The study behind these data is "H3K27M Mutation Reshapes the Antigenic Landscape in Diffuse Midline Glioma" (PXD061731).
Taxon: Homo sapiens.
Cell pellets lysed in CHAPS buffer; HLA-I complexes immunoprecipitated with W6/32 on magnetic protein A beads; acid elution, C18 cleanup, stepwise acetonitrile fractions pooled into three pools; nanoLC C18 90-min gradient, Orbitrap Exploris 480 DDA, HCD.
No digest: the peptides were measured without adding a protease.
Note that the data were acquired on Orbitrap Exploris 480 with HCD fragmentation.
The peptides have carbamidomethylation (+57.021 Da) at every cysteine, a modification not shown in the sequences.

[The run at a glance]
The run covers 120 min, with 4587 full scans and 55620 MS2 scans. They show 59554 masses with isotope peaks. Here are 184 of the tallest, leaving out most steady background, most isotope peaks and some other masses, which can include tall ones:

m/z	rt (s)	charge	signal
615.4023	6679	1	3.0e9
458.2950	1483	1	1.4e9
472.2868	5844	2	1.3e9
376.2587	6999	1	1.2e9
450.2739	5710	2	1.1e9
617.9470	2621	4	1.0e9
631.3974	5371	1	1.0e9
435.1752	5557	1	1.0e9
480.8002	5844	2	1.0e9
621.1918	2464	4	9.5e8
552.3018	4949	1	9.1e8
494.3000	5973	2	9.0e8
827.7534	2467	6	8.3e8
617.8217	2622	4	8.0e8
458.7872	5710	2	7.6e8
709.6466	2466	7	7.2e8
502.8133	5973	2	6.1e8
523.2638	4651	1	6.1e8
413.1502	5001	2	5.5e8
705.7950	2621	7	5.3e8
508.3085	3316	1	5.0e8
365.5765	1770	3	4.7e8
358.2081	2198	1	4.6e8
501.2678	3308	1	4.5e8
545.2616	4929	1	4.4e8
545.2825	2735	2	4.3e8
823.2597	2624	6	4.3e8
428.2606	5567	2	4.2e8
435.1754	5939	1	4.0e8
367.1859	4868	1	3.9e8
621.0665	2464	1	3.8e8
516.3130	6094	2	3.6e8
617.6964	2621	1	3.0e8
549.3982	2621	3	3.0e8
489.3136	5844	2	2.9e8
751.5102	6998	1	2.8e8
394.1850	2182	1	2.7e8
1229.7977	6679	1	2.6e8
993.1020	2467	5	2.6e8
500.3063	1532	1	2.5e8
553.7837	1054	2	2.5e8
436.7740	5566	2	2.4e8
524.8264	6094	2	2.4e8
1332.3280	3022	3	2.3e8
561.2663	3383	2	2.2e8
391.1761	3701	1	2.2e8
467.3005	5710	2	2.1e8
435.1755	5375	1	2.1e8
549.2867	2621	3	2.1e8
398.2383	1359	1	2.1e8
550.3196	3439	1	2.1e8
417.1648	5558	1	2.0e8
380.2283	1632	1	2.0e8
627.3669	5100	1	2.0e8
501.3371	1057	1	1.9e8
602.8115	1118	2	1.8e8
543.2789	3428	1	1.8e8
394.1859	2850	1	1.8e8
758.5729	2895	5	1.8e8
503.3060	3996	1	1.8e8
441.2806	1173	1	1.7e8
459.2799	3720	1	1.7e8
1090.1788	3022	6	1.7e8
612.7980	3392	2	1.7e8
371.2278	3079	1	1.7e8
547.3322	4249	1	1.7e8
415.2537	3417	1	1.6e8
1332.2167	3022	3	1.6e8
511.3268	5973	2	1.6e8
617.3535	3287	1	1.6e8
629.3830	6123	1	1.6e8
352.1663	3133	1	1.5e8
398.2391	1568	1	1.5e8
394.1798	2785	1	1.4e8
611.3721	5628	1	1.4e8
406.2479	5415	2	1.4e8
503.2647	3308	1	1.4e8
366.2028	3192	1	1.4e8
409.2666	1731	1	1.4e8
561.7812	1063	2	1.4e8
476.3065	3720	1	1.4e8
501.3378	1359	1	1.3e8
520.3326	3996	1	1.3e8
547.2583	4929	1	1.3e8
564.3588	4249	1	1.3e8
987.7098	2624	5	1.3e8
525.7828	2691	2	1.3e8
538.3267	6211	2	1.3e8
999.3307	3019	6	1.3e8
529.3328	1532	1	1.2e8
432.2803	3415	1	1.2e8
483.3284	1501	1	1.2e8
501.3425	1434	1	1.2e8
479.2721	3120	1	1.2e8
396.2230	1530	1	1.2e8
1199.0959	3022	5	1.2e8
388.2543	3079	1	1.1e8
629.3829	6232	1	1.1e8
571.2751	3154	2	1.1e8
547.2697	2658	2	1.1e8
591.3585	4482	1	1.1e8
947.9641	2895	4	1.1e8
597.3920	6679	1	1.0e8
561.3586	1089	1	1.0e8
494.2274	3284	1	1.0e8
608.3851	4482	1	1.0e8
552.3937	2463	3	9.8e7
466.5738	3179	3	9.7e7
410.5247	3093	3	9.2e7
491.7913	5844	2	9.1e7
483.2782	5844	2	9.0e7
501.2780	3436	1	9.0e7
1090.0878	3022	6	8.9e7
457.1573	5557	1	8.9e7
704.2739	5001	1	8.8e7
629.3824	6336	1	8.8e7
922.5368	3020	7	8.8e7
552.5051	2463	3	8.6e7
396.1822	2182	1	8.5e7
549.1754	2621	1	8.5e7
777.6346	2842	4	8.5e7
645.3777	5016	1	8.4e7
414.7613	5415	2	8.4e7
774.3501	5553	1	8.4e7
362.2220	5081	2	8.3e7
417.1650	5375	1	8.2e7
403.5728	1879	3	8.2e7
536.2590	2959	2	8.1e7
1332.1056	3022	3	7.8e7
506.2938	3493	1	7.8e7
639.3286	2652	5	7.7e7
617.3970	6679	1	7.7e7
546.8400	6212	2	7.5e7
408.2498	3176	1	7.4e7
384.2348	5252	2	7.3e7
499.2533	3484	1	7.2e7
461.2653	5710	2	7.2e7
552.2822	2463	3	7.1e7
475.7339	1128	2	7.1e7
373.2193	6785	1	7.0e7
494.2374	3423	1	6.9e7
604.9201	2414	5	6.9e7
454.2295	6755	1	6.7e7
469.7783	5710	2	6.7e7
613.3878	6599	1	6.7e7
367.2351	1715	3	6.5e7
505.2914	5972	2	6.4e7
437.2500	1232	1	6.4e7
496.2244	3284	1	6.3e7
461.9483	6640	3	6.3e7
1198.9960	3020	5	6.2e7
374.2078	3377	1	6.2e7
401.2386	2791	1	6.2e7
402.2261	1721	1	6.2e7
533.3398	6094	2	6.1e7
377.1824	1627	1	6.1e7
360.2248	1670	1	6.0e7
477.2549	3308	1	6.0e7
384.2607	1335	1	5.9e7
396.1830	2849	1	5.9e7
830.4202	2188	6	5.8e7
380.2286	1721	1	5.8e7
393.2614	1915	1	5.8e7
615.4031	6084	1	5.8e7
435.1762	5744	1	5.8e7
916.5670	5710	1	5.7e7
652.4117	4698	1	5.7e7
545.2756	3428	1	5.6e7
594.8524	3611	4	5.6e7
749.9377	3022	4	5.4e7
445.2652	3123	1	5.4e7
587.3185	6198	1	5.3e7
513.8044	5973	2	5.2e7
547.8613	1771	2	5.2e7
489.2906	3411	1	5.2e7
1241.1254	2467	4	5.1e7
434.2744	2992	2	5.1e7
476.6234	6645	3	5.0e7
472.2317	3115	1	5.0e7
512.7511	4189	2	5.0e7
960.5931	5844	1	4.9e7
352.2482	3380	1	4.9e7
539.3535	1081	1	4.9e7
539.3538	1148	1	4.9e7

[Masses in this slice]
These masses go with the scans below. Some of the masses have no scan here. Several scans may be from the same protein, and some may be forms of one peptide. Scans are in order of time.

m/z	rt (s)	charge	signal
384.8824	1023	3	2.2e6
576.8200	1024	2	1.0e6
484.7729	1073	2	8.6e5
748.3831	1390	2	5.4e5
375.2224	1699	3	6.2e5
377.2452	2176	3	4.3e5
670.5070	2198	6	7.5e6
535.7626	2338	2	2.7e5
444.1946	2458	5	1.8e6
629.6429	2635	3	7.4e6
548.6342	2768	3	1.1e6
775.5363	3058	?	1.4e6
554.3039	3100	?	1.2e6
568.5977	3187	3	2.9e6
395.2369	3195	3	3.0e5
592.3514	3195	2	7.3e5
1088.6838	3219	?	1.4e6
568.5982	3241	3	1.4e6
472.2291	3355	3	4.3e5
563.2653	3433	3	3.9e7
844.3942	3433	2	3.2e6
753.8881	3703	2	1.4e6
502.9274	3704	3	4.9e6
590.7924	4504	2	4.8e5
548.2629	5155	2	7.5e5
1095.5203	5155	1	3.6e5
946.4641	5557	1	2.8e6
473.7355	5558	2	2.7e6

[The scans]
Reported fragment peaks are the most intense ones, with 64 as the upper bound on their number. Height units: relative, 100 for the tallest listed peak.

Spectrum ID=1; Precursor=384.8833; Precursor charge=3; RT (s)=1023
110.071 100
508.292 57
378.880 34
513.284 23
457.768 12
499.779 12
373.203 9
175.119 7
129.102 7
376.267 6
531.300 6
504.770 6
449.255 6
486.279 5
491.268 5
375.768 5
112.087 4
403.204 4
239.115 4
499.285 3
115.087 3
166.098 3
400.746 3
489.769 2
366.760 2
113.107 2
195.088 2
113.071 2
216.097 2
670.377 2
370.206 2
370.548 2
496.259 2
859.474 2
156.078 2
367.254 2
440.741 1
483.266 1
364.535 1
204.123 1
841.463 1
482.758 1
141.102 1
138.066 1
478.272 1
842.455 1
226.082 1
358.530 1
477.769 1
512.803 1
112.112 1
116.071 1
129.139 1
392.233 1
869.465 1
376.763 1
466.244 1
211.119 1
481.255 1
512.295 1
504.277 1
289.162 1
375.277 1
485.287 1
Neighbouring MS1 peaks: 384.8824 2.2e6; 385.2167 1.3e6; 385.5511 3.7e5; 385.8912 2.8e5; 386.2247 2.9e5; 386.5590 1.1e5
Best match: HTNLRKNNR (0.99)
Protein: Large ribosomal subunit protein uL4 (RPL4, P36578)
Peak identities:
mz,ion
110.071,imm H
112.087,imm R-NH3
175.119,y1
211.119,a2
216.097,TN internal
239.115,b2
289.162,y2
378.880,prec-H2O+++
392.233,y6-NH3++
400.746,y6++
403.204,y3
449.255,y7-NH3++
457.768,y7++
466.244,b4
481.255,b8-NH3++
489.769,b8++
499.285,y8-H2O++
499.779,y8-NH3++
508.292,y8++
531.300,y4
670.377,y5-NH3

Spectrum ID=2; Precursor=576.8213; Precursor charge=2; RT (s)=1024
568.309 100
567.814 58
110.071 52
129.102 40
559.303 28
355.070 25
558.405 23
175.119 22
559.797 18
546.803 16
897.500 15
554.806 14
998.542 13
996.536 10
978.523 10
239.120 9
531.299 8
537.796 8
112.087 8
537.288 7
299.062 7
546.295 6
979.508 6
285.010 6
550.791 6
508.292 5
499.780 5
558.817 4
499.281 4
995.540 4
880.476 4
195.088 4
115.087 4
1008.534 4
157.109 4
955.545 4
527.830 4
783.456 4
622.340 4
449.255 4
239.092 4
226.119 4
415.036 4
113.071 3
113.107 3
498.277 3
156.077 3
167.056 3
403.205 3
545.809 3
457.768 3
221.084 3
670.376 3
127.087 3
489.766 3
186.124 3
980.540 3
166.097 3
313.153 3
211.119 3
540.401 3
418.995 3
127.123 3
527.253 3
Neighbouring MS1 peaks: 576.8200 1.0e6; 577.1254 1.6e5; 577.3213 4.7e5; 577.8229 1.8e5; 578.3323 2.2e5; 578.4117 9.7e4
Same neutral mass as scan 1, in a different charge state and at about the same time. Shared peaks include that scan's b8++, y1, y3, y4, y7++ and y8++.
Best match: HTNLRKNNR (0.99)
Protein: Large ribosomal subunit protein uL4 (RPL4, P36578)
Peak identities:
mz,ion
110.071,imm H
112.087,imm R-NH3
157.109,y1-H2O
175.119,y1
211.119,a2
403.205,y3
449.255,y7-NH3++
457.768,y7++
489.766,b8++
499.780,y8-NH3++
508.292,y8++
531.299,y4
567.814,prec-H2O++
568.309,prec-NH3++
622.340,b5
670.376,y5-NH3
783.456,y6-NH3
897.500,y7-NH3
978.523,b8
998.542,y8-NH3

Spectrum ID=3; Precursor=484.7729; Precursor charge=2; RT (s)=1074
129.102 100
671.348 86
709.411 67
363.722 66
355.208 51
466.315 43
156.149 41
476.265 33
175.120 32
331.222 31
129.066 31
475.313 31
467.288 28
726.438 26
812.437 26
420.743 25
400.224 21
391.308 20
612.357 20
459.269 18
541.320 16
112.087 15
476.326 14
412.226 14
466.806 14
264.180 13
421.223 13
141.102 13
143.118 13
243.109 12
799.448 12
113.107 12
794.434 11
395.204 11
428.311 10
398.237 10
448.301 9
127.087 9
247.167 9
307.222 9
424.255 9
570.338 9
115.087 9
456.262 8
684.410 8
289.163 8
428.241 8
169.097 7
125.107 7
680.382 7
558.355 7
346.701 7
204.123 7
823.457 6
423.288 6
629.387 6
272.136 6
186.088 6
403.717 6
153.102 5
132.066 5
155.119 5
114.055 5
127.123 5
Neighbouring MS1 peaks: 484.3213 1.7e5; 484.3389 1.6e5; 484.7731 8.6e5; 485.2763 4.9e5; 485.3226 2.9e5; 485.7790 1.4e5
Best match: GANPALRNR (0.99)
Protein: CAP-Gly domain-containing linker protein 3 (CLIP3, Q96DZ5)
Peak identities:
mz,ion
112.087,imm R-NH3
129.066,b2
175.120,y1
243.109,b3
272.136,y2-NH3
289.163,y2
355.208,y6-NH3++
363.722,y6++
412.226,y7-NH3++
420.743,y7++
428.241,y3-NH3
456.262,y8++
476.265,prec-NH3++
541.320,y4-NH3
558.355,y4
612.357,y5-NH3
629.387,y5
680.382,b7
709.411,y6-NH3
726.438,y6
794.434,b8
823.457,y7-NH3

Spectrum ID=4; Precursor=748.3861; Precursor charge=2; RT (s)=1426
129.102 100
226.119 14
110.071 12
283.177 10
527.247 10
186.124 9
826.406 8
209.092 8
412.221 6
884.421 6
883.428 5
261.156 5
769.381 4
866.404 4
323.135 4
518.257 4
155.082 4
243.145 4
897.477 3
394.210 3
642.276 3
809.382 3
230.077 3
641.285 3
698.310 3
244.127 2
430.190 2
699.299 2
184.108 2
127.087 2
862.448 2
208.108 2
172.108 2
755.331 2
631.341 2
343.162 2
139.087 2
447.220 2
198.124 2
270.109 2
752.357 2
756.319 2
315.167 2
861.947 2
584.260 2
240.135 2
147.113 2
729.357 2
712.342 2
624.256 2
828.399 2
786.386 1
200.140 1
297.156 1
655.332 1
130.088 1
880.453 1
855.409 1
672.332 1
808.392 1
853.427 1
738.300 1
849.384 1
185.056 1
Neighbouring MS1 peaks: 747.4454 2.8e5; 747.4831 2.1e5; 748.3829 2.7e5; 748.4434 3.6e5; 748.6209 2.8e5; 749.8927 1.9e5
Best match: KGPGSGFLHPAAATNA (0.55)
Protein: CCR4-NOT transcription complex subunit 4 (CNOT4, O95628), if the peptide is right
Peak identities:
mz,ion
110.071,imm H
186.124,b2
283.177,b3
430.190,y5-NH3
447.220,y5
518.257,y6

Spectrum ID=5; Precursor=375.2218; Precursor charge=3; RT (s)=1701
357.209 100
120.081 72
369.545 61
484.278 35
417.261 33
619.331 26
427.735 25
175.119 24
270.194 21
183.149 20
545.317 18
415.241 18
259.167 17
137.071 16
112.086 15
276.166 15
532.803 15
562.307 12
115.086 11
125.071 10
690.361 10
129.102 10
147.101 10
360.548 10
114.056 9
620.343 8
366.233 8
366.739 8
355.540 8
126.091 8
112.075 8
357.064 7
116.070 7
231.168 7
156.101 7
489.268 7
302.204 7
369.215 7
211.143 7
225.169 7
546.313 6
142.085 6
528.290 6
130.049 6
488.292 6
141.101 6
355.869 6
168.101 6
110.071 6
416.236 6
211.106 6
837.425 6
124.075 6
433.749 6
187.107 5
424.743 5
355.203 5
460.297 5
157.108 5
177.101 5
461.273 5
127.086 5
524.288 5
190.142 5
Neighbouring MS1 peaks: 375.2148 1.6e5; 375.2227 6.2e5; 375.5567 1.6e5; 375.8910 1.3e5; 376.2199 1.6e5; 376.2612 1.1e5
Best match: RIFAGFRTR (0.99)
Protein: Kinesin-like protein KIF27 (KIF27, Q86VH2)
Peak identities:
mz,ion
112.086,imm R-NH3
120.081,imm F
127.086,b2-NH3++
157.108,y1-H2O
175.119,y1
270.194,b2
276.166,y2
369.215,prec-H2O+++
369.545,prec-NH3+++
415.241,y3-NH3
416.236,b7-NH3++
417.261,b3
424.743,b7++
427.735,y7++
484.278,y8++
488.292,b4
528.290,b5-NH3
545.317,b5
562.307,y4-NH3
619.331,y5-NH3
690.361,y6-NH3
837.425,y7-NH3

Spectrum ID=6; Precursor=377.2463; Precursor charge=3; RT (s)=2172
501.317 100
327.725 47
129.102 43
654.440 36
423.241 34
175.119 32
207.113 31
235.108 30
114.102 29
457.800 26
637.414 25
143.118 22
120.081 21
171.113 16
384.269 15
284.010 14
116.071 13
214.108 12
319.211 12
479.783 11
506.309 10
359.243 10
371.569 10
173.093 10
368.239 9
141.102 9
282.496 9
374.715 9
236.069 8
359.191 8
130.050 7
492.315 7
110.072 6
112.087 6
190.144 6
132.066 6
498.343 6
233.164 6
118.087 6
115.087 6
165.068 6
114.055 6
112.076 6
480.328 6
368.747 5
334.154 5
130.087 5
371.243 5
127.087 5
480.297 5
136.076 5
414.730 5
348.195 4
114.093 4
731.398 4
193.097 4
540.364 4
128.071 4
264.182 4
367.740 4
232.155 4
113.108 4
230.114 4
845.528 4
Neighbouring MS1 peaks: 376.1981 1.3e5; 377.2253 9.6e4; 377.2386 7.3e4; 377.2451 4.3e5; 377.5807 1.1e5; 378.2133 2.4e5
Best match: KSFLPLIRR (0.99)
Protein: D-beta-hydroxybutyrate dehydrogenase, mitochondrial (BDH1, Q02338)
Peak identities:
mz,ion
112.087,imm R-NH3
120.081,imm F
175.119,y1
207.113,SF-CO internal
235.108,SF internal
319.211,y5-NH3++
327.725,y5++
348.195,SFL internal
371.243,prec-H2O+++
371.569,prec-NH3+++
384.269,y6++
457.800,y7++
480.328,PLIR internal
492.315,y8-H2O++
501.317,y8++
540.364,y4-NH3
637.414,y5-NH3
654.440,y5

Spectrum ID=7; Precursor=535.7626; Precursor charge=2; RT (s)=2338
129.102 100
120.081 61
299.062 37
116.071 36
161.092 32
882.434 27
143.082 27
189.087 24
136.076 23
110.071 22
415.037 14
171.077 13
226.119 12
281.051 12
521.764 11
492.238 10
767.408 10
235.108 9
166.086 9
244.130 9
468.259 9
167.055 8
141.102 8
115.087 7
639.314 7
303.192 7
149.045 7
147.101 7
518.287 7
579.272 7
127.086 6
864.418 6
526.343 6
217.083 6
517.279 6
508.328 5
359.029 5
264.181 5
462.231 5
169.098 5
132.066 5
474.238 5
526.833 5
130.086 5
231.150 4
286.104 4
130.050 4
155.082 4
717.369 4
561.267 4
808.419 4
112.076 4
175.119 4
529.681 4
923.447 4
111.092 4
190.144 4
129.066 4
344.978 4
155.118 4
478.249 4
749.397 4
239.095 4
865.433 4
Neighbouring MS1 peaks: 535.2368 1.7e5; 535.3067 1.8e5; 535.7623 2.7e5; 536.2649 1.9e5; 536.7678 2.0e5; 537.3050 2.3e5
Best match: TSDKFRETS (0.90)
Protein: Phosphatase and actin regulator 2 (PHACTR2, O75167)
Peak identities:
mz,ion
120.081,imm F
161.092,a2
171.077,b2-H2O
189.087,b2
286.104,b3-H2O
474.238,y4-H2O
492.238,y4
561.267,b5-H2O
579.272,b5
639.314,y5
717.369,b6-H2O
749.397,y6-H2O
767.408,y6
864.418,b7
882.434,y7

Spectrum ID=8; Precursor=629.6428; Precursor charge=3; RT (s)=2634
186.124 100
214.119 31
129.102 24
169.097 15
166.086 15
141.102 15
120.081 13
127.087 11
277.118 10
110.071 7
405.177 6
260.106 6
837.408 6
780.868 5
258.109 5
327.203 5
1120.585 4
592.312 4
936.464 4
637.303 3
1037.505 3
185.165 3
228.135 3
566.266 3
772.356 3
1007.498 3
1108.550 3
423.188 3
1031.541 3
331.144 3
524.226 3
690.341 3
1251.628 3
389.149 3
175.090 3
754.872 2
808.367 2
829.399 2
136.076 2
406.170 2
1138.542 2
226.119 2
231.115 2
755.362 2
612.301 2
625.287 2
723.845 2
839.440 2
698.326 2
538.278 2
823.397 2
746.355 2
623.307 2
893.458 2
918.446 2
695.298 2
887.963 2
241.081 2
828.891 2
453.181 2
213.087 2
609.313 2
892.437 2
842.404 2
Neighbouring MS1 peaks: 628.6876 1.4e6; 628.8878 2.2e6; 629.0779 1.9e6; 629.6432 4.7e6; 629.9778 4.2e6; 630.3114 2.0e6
Best match: NVINGGSHAGNKLAMQEF (0.90)
Protein: Beta-enolase (ENO3, P13929) (or a close relative)
Peak identities:
mz,ion
110.071,imm H
120.081,imm F
166.086,y1
186.124,a2
214.119,b2
228.135,IN internal
258.109,QE internal
260.106,MQ internal
277.118,y2-H2O
327.203,b3
331.144,AMQ internal
389.149,MQE internal
405.177,y3-H2O
423.188,y3
623.307,y11++
723.845,y14++
772.356,y15-NH3++
780.868,y15++
828.891,y16-NH3++
829.399,y16-NH3++ 13C
837.408,y16++
1037.505,y9
1108.550,y10

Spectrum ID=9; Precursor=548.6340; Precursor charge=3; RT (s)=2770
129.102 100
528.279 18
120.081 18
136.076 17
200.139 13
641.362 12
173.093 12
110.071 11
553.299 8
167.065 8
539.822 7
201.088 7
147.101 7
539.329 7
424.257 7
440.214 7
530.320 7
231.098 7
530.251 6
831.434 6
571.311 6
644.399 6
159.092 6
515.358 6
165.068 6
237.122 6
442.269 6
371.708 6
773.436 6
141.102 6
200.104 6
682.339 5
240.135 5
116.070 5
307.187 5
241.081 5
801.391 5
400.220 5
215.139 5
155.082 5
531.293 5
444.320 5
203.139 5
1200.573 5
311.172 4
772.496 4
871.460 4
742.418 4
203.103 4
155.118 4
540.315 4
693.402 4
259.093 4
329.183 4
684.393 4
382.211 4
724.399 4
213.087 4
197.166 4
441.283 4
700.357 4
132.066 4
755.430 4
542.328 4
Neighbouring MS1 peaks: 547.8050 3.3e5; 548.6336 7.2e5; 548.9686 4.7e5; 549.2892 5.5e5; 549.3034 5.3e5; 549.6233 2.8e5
Best match: AEKAQITEEEAKLLA (0.99)
Protein: Merlin (NF2, P35240)
Peak identities:
mz,ion
173.093,a2
201.088,b2
203.139,y2
311.172,b3-H2O
329.183,b3
371.708,b7++
382.211,b4-H2O
400.220,b4
441.283,KAQI internal
442.269,EAKL internal
444.320,y4
515.358,y5
528.279,b5
641.362,b6
644.399,y6
724.399,b7-H2O
742.418,b7
755.430,y7-H2O
773.436,y7
871.460,b8
1200.573,b11

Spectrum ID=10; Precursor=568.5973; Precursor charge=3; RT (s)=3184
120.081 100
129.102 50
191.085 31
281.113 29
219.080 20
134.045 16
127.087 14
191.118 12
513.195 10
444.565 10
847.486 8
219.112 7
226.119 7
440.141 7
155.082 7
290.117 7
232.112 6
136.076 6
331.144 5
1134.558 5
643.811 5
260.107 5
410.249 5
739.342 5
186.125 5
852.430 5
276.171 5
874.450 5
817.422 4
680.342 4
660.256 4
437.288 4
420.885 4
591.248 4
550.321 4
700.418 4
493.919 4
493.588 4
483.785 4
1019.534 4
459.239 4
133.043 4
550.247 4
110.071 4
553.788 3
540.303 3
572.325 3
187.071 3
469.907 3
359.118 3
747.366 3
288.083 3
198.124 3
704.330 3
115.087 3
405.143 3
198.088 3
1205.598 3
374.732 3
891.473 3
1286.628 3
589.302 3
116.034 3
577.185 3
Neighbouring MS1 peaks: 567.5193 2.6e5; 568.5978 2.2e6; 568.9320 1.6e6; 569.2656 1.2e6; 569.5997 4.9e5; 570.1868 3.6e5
Best match: M(+15.99)AADGDFKIKCVAFD (0.99)
Protein: Galectin-1 (LGALS1, P09382)
Peak identities:
mz,ion
116.034,y1-H2O
120.081,imm F
133.043,imm C(cam)
134.045,y1
155.082,b2-CH4SO
187.071,AD internal
191.085,a2
191.118,AF-CO internal
219.080,b2
219.112,AF internal
226.119,b3-CH4SO
232.112,CV-CO internal
260.107,CV internal
276.171,FK internal
281.113,y2
288.083,DGD internal
290.117,b3
331.144,CVA internal
359.118,ADGD internal
405.143,b4
459.239,KCVA internal
513.195,b6-CH4SO
739.342,y6
852.430,y7

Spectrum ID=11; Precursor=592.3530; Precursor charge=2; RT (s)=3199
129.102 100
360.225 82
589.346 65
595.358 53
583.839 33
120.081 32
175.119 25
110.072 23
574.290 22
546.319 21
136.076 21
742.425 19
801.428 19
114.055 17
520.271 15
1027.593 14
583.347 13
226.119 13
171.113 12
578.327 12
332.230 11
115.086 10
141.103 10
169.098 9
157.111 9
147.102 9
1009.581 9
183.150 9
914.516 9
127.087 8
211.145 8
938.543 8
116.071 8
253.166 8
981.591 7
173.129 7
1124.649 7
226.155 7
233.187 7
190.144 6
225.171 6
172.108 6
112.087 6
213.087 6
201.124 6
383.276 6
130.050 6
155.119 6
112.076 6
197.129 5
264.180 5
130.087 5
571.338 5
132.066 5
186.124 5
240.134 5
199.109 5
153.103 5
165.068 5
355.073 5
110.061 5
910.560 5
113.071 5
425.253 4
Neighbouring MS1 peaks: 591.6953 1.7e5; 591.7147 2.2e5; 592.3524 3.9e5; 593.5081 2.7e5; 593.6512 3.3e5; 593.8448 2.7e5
Best match: RLIPDFPVAR (0.99)
Protein: ATPase WRNIP1 (WRNIP1, Q96S55)
Peak identities:
mz,ion
112.087,imm R-NH3
120.081,imm F
175.119,y1
253.166,b2-NH3
383.276,b3
425.253,y4-NH3
578.327,b5-NH3
583.347,prec-H2O++
583.839,prec-NH3++
589.346,y5
595.358,b5
742.425,b6
801.428,y7
914.516,y8
938.543,b8
981.591,a9
1009.581,b9
1027.593,y9

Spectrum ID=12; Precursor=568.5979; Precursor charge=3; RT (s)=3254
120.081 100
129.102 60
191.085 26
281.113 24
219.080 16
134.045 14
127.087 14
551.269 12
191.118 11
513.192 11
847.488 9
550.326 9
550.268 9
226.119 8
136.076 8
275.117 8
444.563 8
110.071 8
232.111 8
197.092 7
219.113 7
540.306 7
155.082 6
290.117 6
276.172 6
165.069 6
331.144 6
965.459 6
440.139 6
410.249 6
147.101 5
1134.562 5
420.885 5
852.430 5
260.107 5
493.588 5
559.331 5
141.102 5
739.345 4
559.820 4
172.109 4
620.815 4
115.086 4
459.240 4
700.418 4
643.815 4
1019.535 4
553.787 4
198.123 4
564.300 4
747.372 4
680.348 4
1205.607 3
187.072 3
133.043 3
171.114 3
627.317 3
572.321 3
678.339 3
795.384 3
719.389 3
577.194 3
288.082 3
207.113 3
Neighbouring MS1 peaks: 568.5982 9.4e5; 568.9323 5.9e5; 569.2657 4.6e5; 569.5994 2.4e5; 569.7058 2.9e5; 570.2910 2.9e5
The same precursor as scan 10. Recurring here: scan 10's b2, b3, y1, y2, y6 and y7.
Best match: M(+15.99)AADGDFKIKCVAFD (0.99)
Protein: Galectin-1 (LGALS1, P09382)
Peak identities:
mz,ion
120.081,imm F
133.043,imm C(cam)
134.045,y1
155.082,b2-CH4SO
191.085,a2
219.080,b2
226.119,b3-CH4SO
281.113,y2
288.082,DGD internal
290.117,b3
331.144,CVA internal
459.240,KCVA internal
513.192,b6-CH4SO
564.300,y9++
577.194,b6
739.345,y6
852.430,y7

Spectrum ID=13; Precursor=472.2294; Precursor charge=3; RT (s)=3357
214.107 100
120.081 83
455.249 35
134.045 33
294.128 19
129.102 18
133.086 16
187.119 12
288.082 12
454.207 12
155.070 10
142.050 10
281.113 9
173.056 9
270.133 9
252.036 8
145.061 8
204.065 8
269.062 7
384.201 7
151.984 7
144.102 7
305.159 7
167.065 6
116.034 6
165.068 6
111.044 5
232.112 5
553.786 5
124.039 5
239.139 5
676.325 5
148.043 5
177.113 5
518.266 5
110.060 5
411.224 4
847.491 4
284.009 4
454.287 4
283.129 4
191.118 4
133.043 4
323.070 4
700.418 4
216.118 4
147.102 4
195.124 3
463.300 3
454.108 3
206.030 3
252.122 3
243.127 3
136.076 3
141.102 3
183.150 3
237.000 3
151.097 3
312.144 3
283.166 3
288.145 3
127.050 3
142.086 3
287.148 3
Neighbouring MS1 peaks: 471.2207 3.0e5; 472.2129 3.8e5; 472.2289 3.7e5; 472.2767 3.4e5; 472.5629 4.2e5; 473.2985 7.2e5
Compared with scan 12, this peptide measures about 289.11 Da lighter. Shared peaks include scan 12's y1 and y2. Shifted by that mass: that scan's b6 to 288.082 (b3 here).
Best match: DGDFKIKCVAFD (0.90)
Protein: Galectin-1 (LGALS1, P09382)
Peak identities:
mz,ion
116.034,y1-H2O
120.081,imm F
133.043,imm C(cam)
134.045,y1
145.061,a2
173.056,b2
281.113,y2
288.082,b3
676.325,b6

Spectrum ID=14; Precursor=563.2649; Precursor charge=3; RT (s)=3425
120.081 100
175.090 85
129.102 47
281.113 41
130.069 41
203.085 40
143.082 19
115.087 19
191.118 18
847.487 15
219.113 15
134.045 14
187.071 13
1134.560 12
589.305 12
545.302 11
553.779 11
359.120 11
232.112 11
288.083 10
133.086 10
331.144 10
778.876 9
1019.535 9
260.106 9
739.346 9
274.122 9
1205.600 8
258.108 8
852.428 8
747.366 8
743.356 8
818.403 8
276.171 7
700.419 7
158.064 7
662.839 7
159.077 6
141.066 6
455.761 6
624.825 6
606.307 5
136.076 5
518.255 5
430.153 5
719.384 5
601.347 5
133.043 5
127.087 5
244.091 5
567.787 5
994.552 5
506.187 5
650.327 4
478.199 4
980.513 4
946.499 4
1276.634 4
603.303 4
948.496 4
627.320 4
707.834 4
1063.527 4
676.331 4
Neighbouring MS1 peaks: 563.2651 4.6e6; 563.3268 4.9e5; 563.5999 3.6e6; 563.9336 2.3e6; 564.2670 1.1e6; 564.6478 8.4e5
Against scan 10, this peptide measures about 16.00 Da lighter. Recurring here: scan 10's y1, y2, y6 and y7. Moved by the same mass: scan 10's b2 to 203.085, b3 to 274.122.
Best match: MAADGDFKIKCVAFD (0.99)
Protein: Galectin-1 (LGALS1, P09382)
Peak identities:
mz,ion
115.087,AA-CO internal
120.081,imm F
133.043,imm C(cam)
134.045,y1
143.082,AA internal
159.077,AD-CO internal
175.090,a2
187.071,AD internal
191.118,AF-CO internal
203.085,b2
219.113,AF internal
232.112,CV-CO internal
244.091,ADG internal
258.108,AAD internal
260.106,CV internal
274.122,b3
276.171,FK internal
281.113,y2
288.083,DGD internal
331.144,CVA internal
359.120,ADGD internal
650.327,y11++
707.834,y12++
739.346,y6
743.356,y13++
778.876,y14++
852.428,y7

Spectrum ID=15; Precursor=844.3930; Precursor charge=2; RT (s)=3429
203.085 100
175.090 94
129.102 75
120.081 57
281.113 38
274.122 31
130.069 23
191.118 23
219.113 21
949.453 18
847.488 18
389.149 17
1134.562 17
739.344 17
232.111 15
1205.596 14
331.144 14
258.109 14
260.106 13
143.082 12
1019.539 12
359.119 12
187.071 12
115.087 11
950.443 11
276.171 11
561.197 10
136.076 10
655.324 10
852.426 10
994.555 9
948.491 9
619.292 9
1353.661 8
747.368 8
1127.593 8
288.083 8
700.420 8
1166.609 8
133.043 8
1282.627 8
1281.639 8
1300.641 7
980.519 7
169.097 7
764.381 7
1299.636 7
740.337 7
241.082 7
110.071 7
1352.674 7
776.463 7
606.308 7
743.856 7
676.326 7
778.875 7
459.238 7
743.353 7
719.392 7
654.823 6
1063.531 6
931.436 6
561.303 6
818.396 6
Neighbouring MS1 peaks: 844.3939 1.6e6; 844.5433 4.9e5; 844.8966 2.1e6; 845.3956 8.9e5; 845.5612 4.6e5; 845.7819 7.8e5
The same neutral mass as scan 14, at another charge and at about the same time. Recurring here: that scan's b2, b3, y2, y6, y7, y13++ and y14++.
Best match: MAADGDFKIKCVAFD (0.99)
Protein: Galectin-1 (LGALS1, P09382)
Peak identities:
mz,ion
115.087,AA-CO internal
120.081,imm F
133.043,imm C(cam)
143.082,AA internal
175.090,a2
187.071,AD internal
191.118,AF-CO internal
203.085,b2
219.113,AF internal
232.111,CV-CO internal
258.109,AAD internal
260.106,CV internal
274.122,b3
276.171,FK internal
281.113,y2
288.083,DGD internal
331.144,CVA internal
359.119,ADGD internal
389.149,b4
459.238,KCVA internal
561.197,b6
619.292,b11++
739.344,y6
743.353,y13++
743.856,y13++ 13C
778.875,y14++
852.426,y7
931.436,b9-H2O
949.453,b9
980.519,y8
1127.593,y9
1281.639,y11-H2O
1299.636,y11
1300.641,y11 13C

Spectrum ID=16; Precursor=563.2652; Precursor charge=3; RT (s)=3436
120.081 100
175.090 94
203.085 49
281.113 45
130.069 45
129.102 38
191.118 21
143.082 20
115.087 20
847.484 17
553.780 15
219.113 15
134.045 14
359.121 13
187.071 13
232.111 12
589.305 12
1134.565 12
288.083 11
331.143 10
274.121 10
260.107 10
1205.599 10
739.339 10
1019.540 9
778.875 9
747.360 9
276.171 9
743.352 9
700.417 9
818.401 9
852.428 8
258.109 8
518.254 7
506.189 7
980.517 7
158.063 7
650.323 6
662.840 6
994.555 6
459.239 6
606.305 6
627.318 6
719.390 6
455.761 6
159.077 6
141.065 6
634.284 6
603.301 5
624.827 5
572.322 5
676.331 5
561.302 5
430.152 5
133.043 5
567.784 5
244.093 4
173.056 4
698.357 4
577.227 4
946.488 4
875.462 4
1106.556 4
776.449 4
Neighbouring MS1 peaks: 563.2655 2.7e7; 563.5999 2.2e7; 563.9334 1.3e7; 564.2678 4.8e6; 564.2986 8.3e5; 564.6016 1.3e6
The same precursor as scan 14 and at about the same time. The peaks in common include scan 14's b3, y1, y2, y6, y7, y11++, y13++ and y14++.
Best match: MAADGDFKIKCVAFD (0.99)
Protein: Galectin-1 (LGALS1, P09382)
Peak identities:
mz,ion
115.087,AA-CO internal
120.081,imm F
133.043,imm C(cam)
134.045,y1
143.082,AA internal
159.077,AD-CO internal
173.056,DG internal
175.090,a2
187.071,AD internal
191.118,AF-CO internal
203.085,b2
219.113,AF internal
232.111,CV-CO internal
244.093,ADG internal
258.109,AAD internal
260.107,CV internal
274.121,b3
276.171,FK internal
281.113,y2
288.083,DGD internal
331.143,CVA internal
359.121,ADGD internal
459.239,KCVA internal
650.323,y11++
739.339,y6
743.352,y13++
778.875,y14++
852.428,y7
980.517,y8

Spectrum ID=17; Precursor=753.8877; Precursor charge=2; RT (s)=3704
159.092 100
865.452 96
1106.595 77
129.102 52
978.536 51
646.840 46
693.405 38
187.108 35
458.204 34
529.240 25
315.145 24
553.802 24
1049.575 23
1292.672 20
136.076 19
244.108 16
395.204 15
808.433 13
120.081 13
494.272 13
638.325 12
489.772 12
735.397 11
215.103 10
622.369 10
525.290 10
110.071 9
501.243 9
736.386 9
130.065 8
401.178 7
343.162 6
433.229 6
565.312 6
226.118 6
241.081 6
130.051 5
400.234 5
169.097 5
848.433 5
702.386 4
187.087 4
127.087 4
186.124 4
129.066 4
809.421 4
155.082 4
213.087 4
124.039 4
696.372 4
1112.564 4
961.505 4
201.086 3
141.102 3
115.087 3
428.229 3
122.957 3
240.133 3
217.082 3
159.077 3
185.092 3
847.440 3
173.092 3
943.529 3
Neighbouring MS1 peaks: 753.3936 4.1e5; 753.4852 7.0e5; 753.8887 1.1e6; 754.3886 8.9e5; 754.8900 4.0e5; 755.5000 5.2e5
Best match: DVWGAIGDAKVGRY (0.99)
Protein: PDZ domain-containing protein GIPC1 (GIPC1, O14908)
Peak identities:
mz,ion
129.066,GA internal
136.076,imm Y
159.092,imm W
187.108,a2
215.103,b2
244.108,WG internal
315.145,WGA internal
395.204,y3
401.178,b3
428.229,WGAI internal
433.229,y8++
458.204,b4
489.772,y9++
494.272,y4
501.243,a5
525.290,y10++
529.240,b5
553.802,y11++
622.369,y5
638.325,y12-NH3++
646.840,y12++
693.405,y6
696.372,y13++
808.433,y7
847.440,y8-H2O
848.433,y8-NH3
865.452,y8
961.505,y9-NH3
978.536,y9
1049.575,y10
1106.595,y11
1112.564,b11
1292.672,y12

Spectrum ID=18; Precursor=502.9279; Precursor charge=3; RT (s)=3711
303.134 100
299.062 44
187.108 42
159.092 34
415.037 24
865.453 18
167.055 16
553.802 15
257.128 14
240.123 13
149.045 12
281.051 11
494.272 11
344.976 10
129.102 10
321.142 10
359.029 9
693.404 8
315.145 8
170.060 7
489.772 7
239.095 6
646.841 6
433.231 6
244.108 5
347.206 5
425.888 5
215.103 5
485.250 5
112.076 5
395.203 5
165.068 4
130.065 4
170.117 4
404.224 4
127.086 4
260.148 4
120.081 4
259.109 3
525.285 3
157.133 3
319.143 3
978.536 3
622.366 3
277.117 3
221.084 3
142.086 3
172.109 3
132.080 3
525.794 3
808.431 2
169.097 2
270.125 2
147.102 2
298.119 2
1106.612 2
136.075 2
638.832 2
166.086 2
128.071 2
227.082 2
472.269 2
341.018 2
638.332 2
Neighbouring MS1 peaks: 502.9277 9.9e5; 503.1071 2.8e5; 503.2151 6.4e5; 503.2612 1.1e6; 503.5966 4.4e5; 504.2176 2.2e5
Same neutral mass as scan 17, at another charge and at about the same time. Shared peaks include scan 17's y7, y8, y8++, y9, y9++, y10++, y11++ and y12++.
Best match: DVWGAIGDAKVGRY (0.99)
Protein: PDZ domain-containing protein GIPC1 (GIPC1, O14908)
Peak identities:
mz,ion
136.075,imm Y
159.092,imm W
187.108,a2
215.103,b2
315.145,WGA internal
347.206,y6++
395.203,y3
433.231,y8++
489.772,y9++
494.272,y4
525.285,y10++
553.802,y11++
622.366,y5
638.332,y12-NH3++
638.832,y12-NH3++ 13C
646.841,y12++
693.404,y6
808.431,y7
865.453,y8
978.536,y9

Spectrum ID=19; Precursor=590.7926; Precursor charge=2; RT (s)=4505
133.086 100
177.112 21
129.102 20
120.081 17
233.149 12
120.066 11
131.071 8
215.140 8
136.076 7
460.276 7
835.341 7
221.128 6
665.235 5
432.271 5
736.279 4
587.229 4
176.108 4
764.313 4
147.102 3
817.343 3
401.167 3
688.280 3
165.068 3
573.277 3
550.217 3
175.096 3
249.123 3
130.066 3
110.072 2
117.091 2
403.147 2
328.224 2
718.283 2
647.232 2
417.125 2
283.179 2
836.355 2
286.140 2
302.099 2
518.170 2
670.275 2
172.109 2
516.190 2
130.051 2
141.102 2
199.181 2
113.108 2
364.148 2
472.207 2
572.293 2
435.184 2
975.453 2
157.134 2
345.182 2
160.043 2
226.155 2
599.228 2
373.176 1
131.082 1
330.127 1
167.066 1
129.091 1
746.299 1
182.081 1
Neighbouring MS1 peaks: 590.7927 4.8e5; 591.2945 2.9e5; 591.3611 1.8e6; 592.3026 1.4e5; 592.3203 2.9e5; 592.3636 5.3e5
Best match: FTDADDVAILT (0.99)
Protein: Telomeric repeat-binding factor 2-interacting protein 1 (TERF2IP, Q9NYB0)
Peak identities:
mz,ion
120.066,y1
120.081,imm F
215.140,y2-H2O
221.128,a2
233.149,y2
249.123,b2
286.140,DVA internal
302.099,DAD internal
328.224,y3-H2O
330.127,DDV internal
364.148,b3
401.167,ADDV internal
403.147,TDAD internal
417.125,DADD internal
435.184,b4
550.217,b5
647.232,b6-H2O
665.235,b6
746.299,b7-H2O
764.313,b7
817.343,b8-H2O
835.341,b8

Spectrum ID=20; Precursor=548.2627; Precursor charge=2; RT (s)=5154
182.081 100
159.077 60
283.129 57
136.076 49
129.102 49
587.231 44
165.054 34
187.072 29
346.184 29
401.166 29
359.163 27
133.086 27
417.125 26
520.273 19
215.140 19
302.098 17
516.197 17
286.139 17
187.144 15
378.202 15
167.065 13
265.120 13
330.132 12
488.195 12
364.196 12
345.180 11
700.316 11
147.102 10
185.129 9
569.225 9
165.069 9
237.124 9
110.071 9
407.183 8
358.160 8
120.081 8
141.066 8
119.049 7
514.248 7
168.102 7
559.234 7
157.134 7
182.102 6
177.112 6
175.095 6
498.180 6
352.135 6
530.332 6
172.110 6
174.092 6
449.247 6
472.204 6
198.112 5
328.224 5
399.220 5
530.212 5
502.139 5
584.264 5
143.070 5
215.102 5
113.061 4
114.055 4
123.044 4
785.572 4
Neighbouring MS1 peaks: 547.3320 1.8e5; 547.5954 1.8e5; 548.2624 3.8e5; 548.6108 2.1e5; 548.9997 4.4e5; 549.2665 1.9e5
Best match: DADDVAILTY (0.99)
Protein: Telomeric repeat-binding factor 2-interacting protein 1 (TERF2IP, Q9NYB0)
Peak identities:
mz,ion
136.076,imm Y
157.134,AI-CO internal
159.077,a2
182.081,y1
185.129,AI internal
187.072,b2
187.144,LT-CO internal
215.102,DV internal
215.140,LT internal
265.120,y2-H2O
283.129,y2
286.139,DVA internal
302.098,b3
328.224,ILT internal
330.132,DDV internal
378.202,y3-H2O
401.166,ADDV internal
417.125,b4
498.180,b5-H2O
516.197,b5
559.234,a6
569.225,b6-H2O
587.231,b6
700.316,b7

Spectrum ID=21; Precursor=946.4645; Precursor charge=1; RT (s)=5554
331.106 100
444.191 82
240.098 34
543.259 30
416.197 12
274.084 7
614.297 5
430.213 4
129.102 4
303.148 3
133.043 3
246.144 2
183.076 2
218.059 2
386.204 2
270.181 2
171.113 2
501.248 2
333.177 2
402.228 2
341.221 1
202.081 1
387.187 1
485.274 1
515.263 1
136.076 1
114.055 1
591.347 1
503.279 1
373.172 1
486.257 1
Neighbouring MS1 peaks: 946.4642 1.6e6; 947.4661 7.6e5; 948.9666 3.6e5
Best match: (+42.01)-ACGLVASNL (0.99)
Protein: Galectin-1 (LGALS1, P09382)
Peak identities:
mz,ion
114.055,b1
133.043,imm C(cam)
171.113,GL internal
202.081,SN internal
218.059,CG internal
246.144,y2
270.181,GLV internal
274.084,b2
331.106,b3
333.177,y3
341.221,GLVA internal
386.204,y4-H2O
387.187,y4-NH3
416.197,a4
430.213,CGLV internal
444.191,b4
485.274,y5-H2O
486.257,y5-NH3
503.279,y5
515.263,a5
543.259,b5
614.297,b6

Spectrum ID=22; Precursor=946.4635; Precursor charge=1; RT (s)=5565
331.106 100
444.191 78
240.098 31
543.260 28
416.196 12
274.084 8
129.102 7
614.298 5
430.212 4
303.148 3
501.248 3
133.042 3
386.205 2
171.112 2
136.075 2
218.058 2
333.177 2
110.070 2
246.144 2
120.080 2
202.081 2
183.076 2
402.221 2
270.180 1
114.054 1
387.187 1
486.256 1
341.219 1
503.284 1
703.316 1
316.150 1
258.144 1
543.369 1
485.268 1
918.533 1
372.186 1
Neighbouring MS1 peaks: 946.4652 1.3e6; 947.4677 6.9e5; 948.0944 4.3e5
Same precursor as scan 21 and at about the same time. The peaks in common include scan 21's b2, b3, b4, b5, b6, y2, y3 and y5.
Best match: (+42.01)-ACGLVASNL (0.99)
Protein: Galectin-1 (LGALS1, P09382)
Peak identities:
mz,ion
114.054,b1
133.042,imm C(cam)
171.112,GL internal
202.081,SN internal
218.058,CG internal
246.144,y2
258.144,VAS internal
270.180,GLV internal
274.084,b2
331.106,b3
333.177,y3
341.219,GLVA internal
372.186,VASN internal
386.205,y4-H2O
387.187,y4-NH3
416.196,a4
430.212,CGLV internal
444.191,b4
485.268,y5-H2O
486.256,y5-NH3
503.284,y5
543.260,b5
614.298,b6

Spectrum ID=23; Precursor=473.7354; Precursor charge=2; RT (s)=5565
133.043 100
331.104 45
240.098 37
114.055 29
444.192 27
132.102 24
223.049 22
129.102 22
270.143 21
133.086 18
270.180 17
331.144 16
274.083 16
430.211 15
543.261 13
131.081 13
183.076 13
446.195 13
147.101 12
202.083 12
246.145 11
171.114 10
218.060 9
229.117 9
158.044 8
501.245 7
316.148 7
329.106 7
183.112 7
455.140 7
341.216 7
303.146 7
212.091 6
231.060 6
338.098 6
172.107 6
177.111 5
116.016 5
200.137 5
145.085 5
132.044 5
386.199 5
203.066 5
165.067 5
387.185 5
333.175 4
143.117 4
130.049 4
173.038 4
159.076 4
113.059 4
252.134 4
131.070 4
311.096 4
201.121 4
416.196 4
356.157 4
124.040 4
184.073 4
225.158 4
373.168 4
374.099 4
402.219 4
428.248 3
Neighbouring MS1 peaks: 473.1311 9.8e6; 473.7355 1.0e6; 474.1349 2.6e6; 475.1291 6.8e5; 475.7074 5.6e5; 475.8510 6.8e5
The same neutral mass as scan 22, at another charge and at about the same time. Shared peaks include scan 22's b1, b2, b3, b4, b5, y2 and y3.
Best match: (+42.01)-ACGLVASNL (0.99)
Protein: Galectin-1 (LGALS1, P09382)
Peak identities:
mz,ion
114.055,b1
132.102,y1
133.043,imm C(cam)
229.117,y2-NH3
246.145,y2
270.180,GLV internal
274.083,b2
316.148,y3-NH3
331.104,b3
331.144,CGL internal
333.175,y3
341.216,GLVA internal
386.199,y4-H2O
387.185,y4-NH3
416.196,a4
430.211,CGLV internal
444.192,b4
543.261,b5

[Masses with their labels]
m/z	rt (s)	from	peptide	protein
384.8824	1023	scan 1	HTNLRKNNR	RPL4
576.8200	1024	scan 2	HTNLRKNNR	RPL4
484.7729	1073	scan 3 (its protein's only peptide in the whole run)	GANPALRNR	CLIP3 (rests on one peptide)
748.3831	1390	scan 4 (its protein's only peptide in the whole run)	KGPGSGFLHPAAATNA (uncertain)	CNOT4, if the peptide is right (rests on one peptide)
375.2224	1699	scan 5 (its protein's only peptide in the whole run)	RIFAGFRTR	KIF27 (rests on one peptide)
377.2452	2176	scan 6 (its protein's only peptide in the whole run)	KSFLPLIRR	BDH1 (rests on one peptide)
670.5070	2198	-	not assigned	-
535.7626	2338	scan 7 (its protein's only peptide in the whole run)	TSDKFRETS	PHACTR2 (rests on one peptide)
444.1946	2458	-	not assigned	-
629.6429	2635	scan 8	NVINGGSHAGNKLAMQEF	ENO3 (or a close relative)
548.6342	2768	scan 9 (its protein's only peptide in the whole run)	AEKAQITEEEAKLLA	NF2 (rests on one peptide)
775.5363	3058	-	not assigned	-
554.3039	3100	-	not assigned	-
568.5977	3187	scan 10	M(+15.99)AADGDFKIKCVAFD	LGALS1
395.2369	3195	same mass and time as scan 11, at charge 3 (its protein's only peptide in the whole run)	RLIPDFPVAR	WRNIP1 (rests on one peptide)
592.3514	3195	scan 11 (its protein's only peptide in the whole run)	RLIPDFPVAR	WRNIP1 (rests on one peptide)
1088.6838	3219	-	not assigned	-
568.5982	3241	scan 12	M(+15.99)AADGDFKIKCVAFD	LGALS1
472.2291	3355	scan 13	DGDFKIKCVAFD	LGALS1
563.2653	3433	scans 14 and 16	MAADGDFKIKCVAFD	LGALS1
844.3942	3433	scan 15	MAADGDFKIKCVAFD	LGALS1
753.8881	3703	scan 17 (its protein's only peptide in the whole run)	DVWGAIGDAKVGRY	GIPC1 (rests on one peptide)
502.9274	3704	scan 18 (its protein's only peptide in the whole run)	DVWGAIGDAKVGRY	GIPC1 (rests on one peptide)
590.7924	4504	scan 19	FTDADDVAILT	TERF2IP
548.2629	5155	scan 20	DADDVAILTY	TERF2IP
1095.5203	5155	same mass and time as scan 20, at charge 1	DADDVAILTY	TERF2IP
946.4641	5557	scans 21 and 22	(+42.01)-ACGLVASNL	LGALS1
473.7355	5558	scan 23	(+42.01)-ACGLVASNL	LGALS1

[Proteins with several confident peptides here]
- Scans 10, 12, 13, 14, 15, 16, 21, 22 and 23: 3 peptides of Galectin-1 (LGALS1, P09382). These scans cover residues 2-10 and 121-135 of its 135 residues.
- Scans 19 and 20: 2 peptides of Telomeric repeat-binding factor 2-interacting protein 1 (TERF2IP, Q9NYB0). These scans cover residues 136-147 of its 399 residues.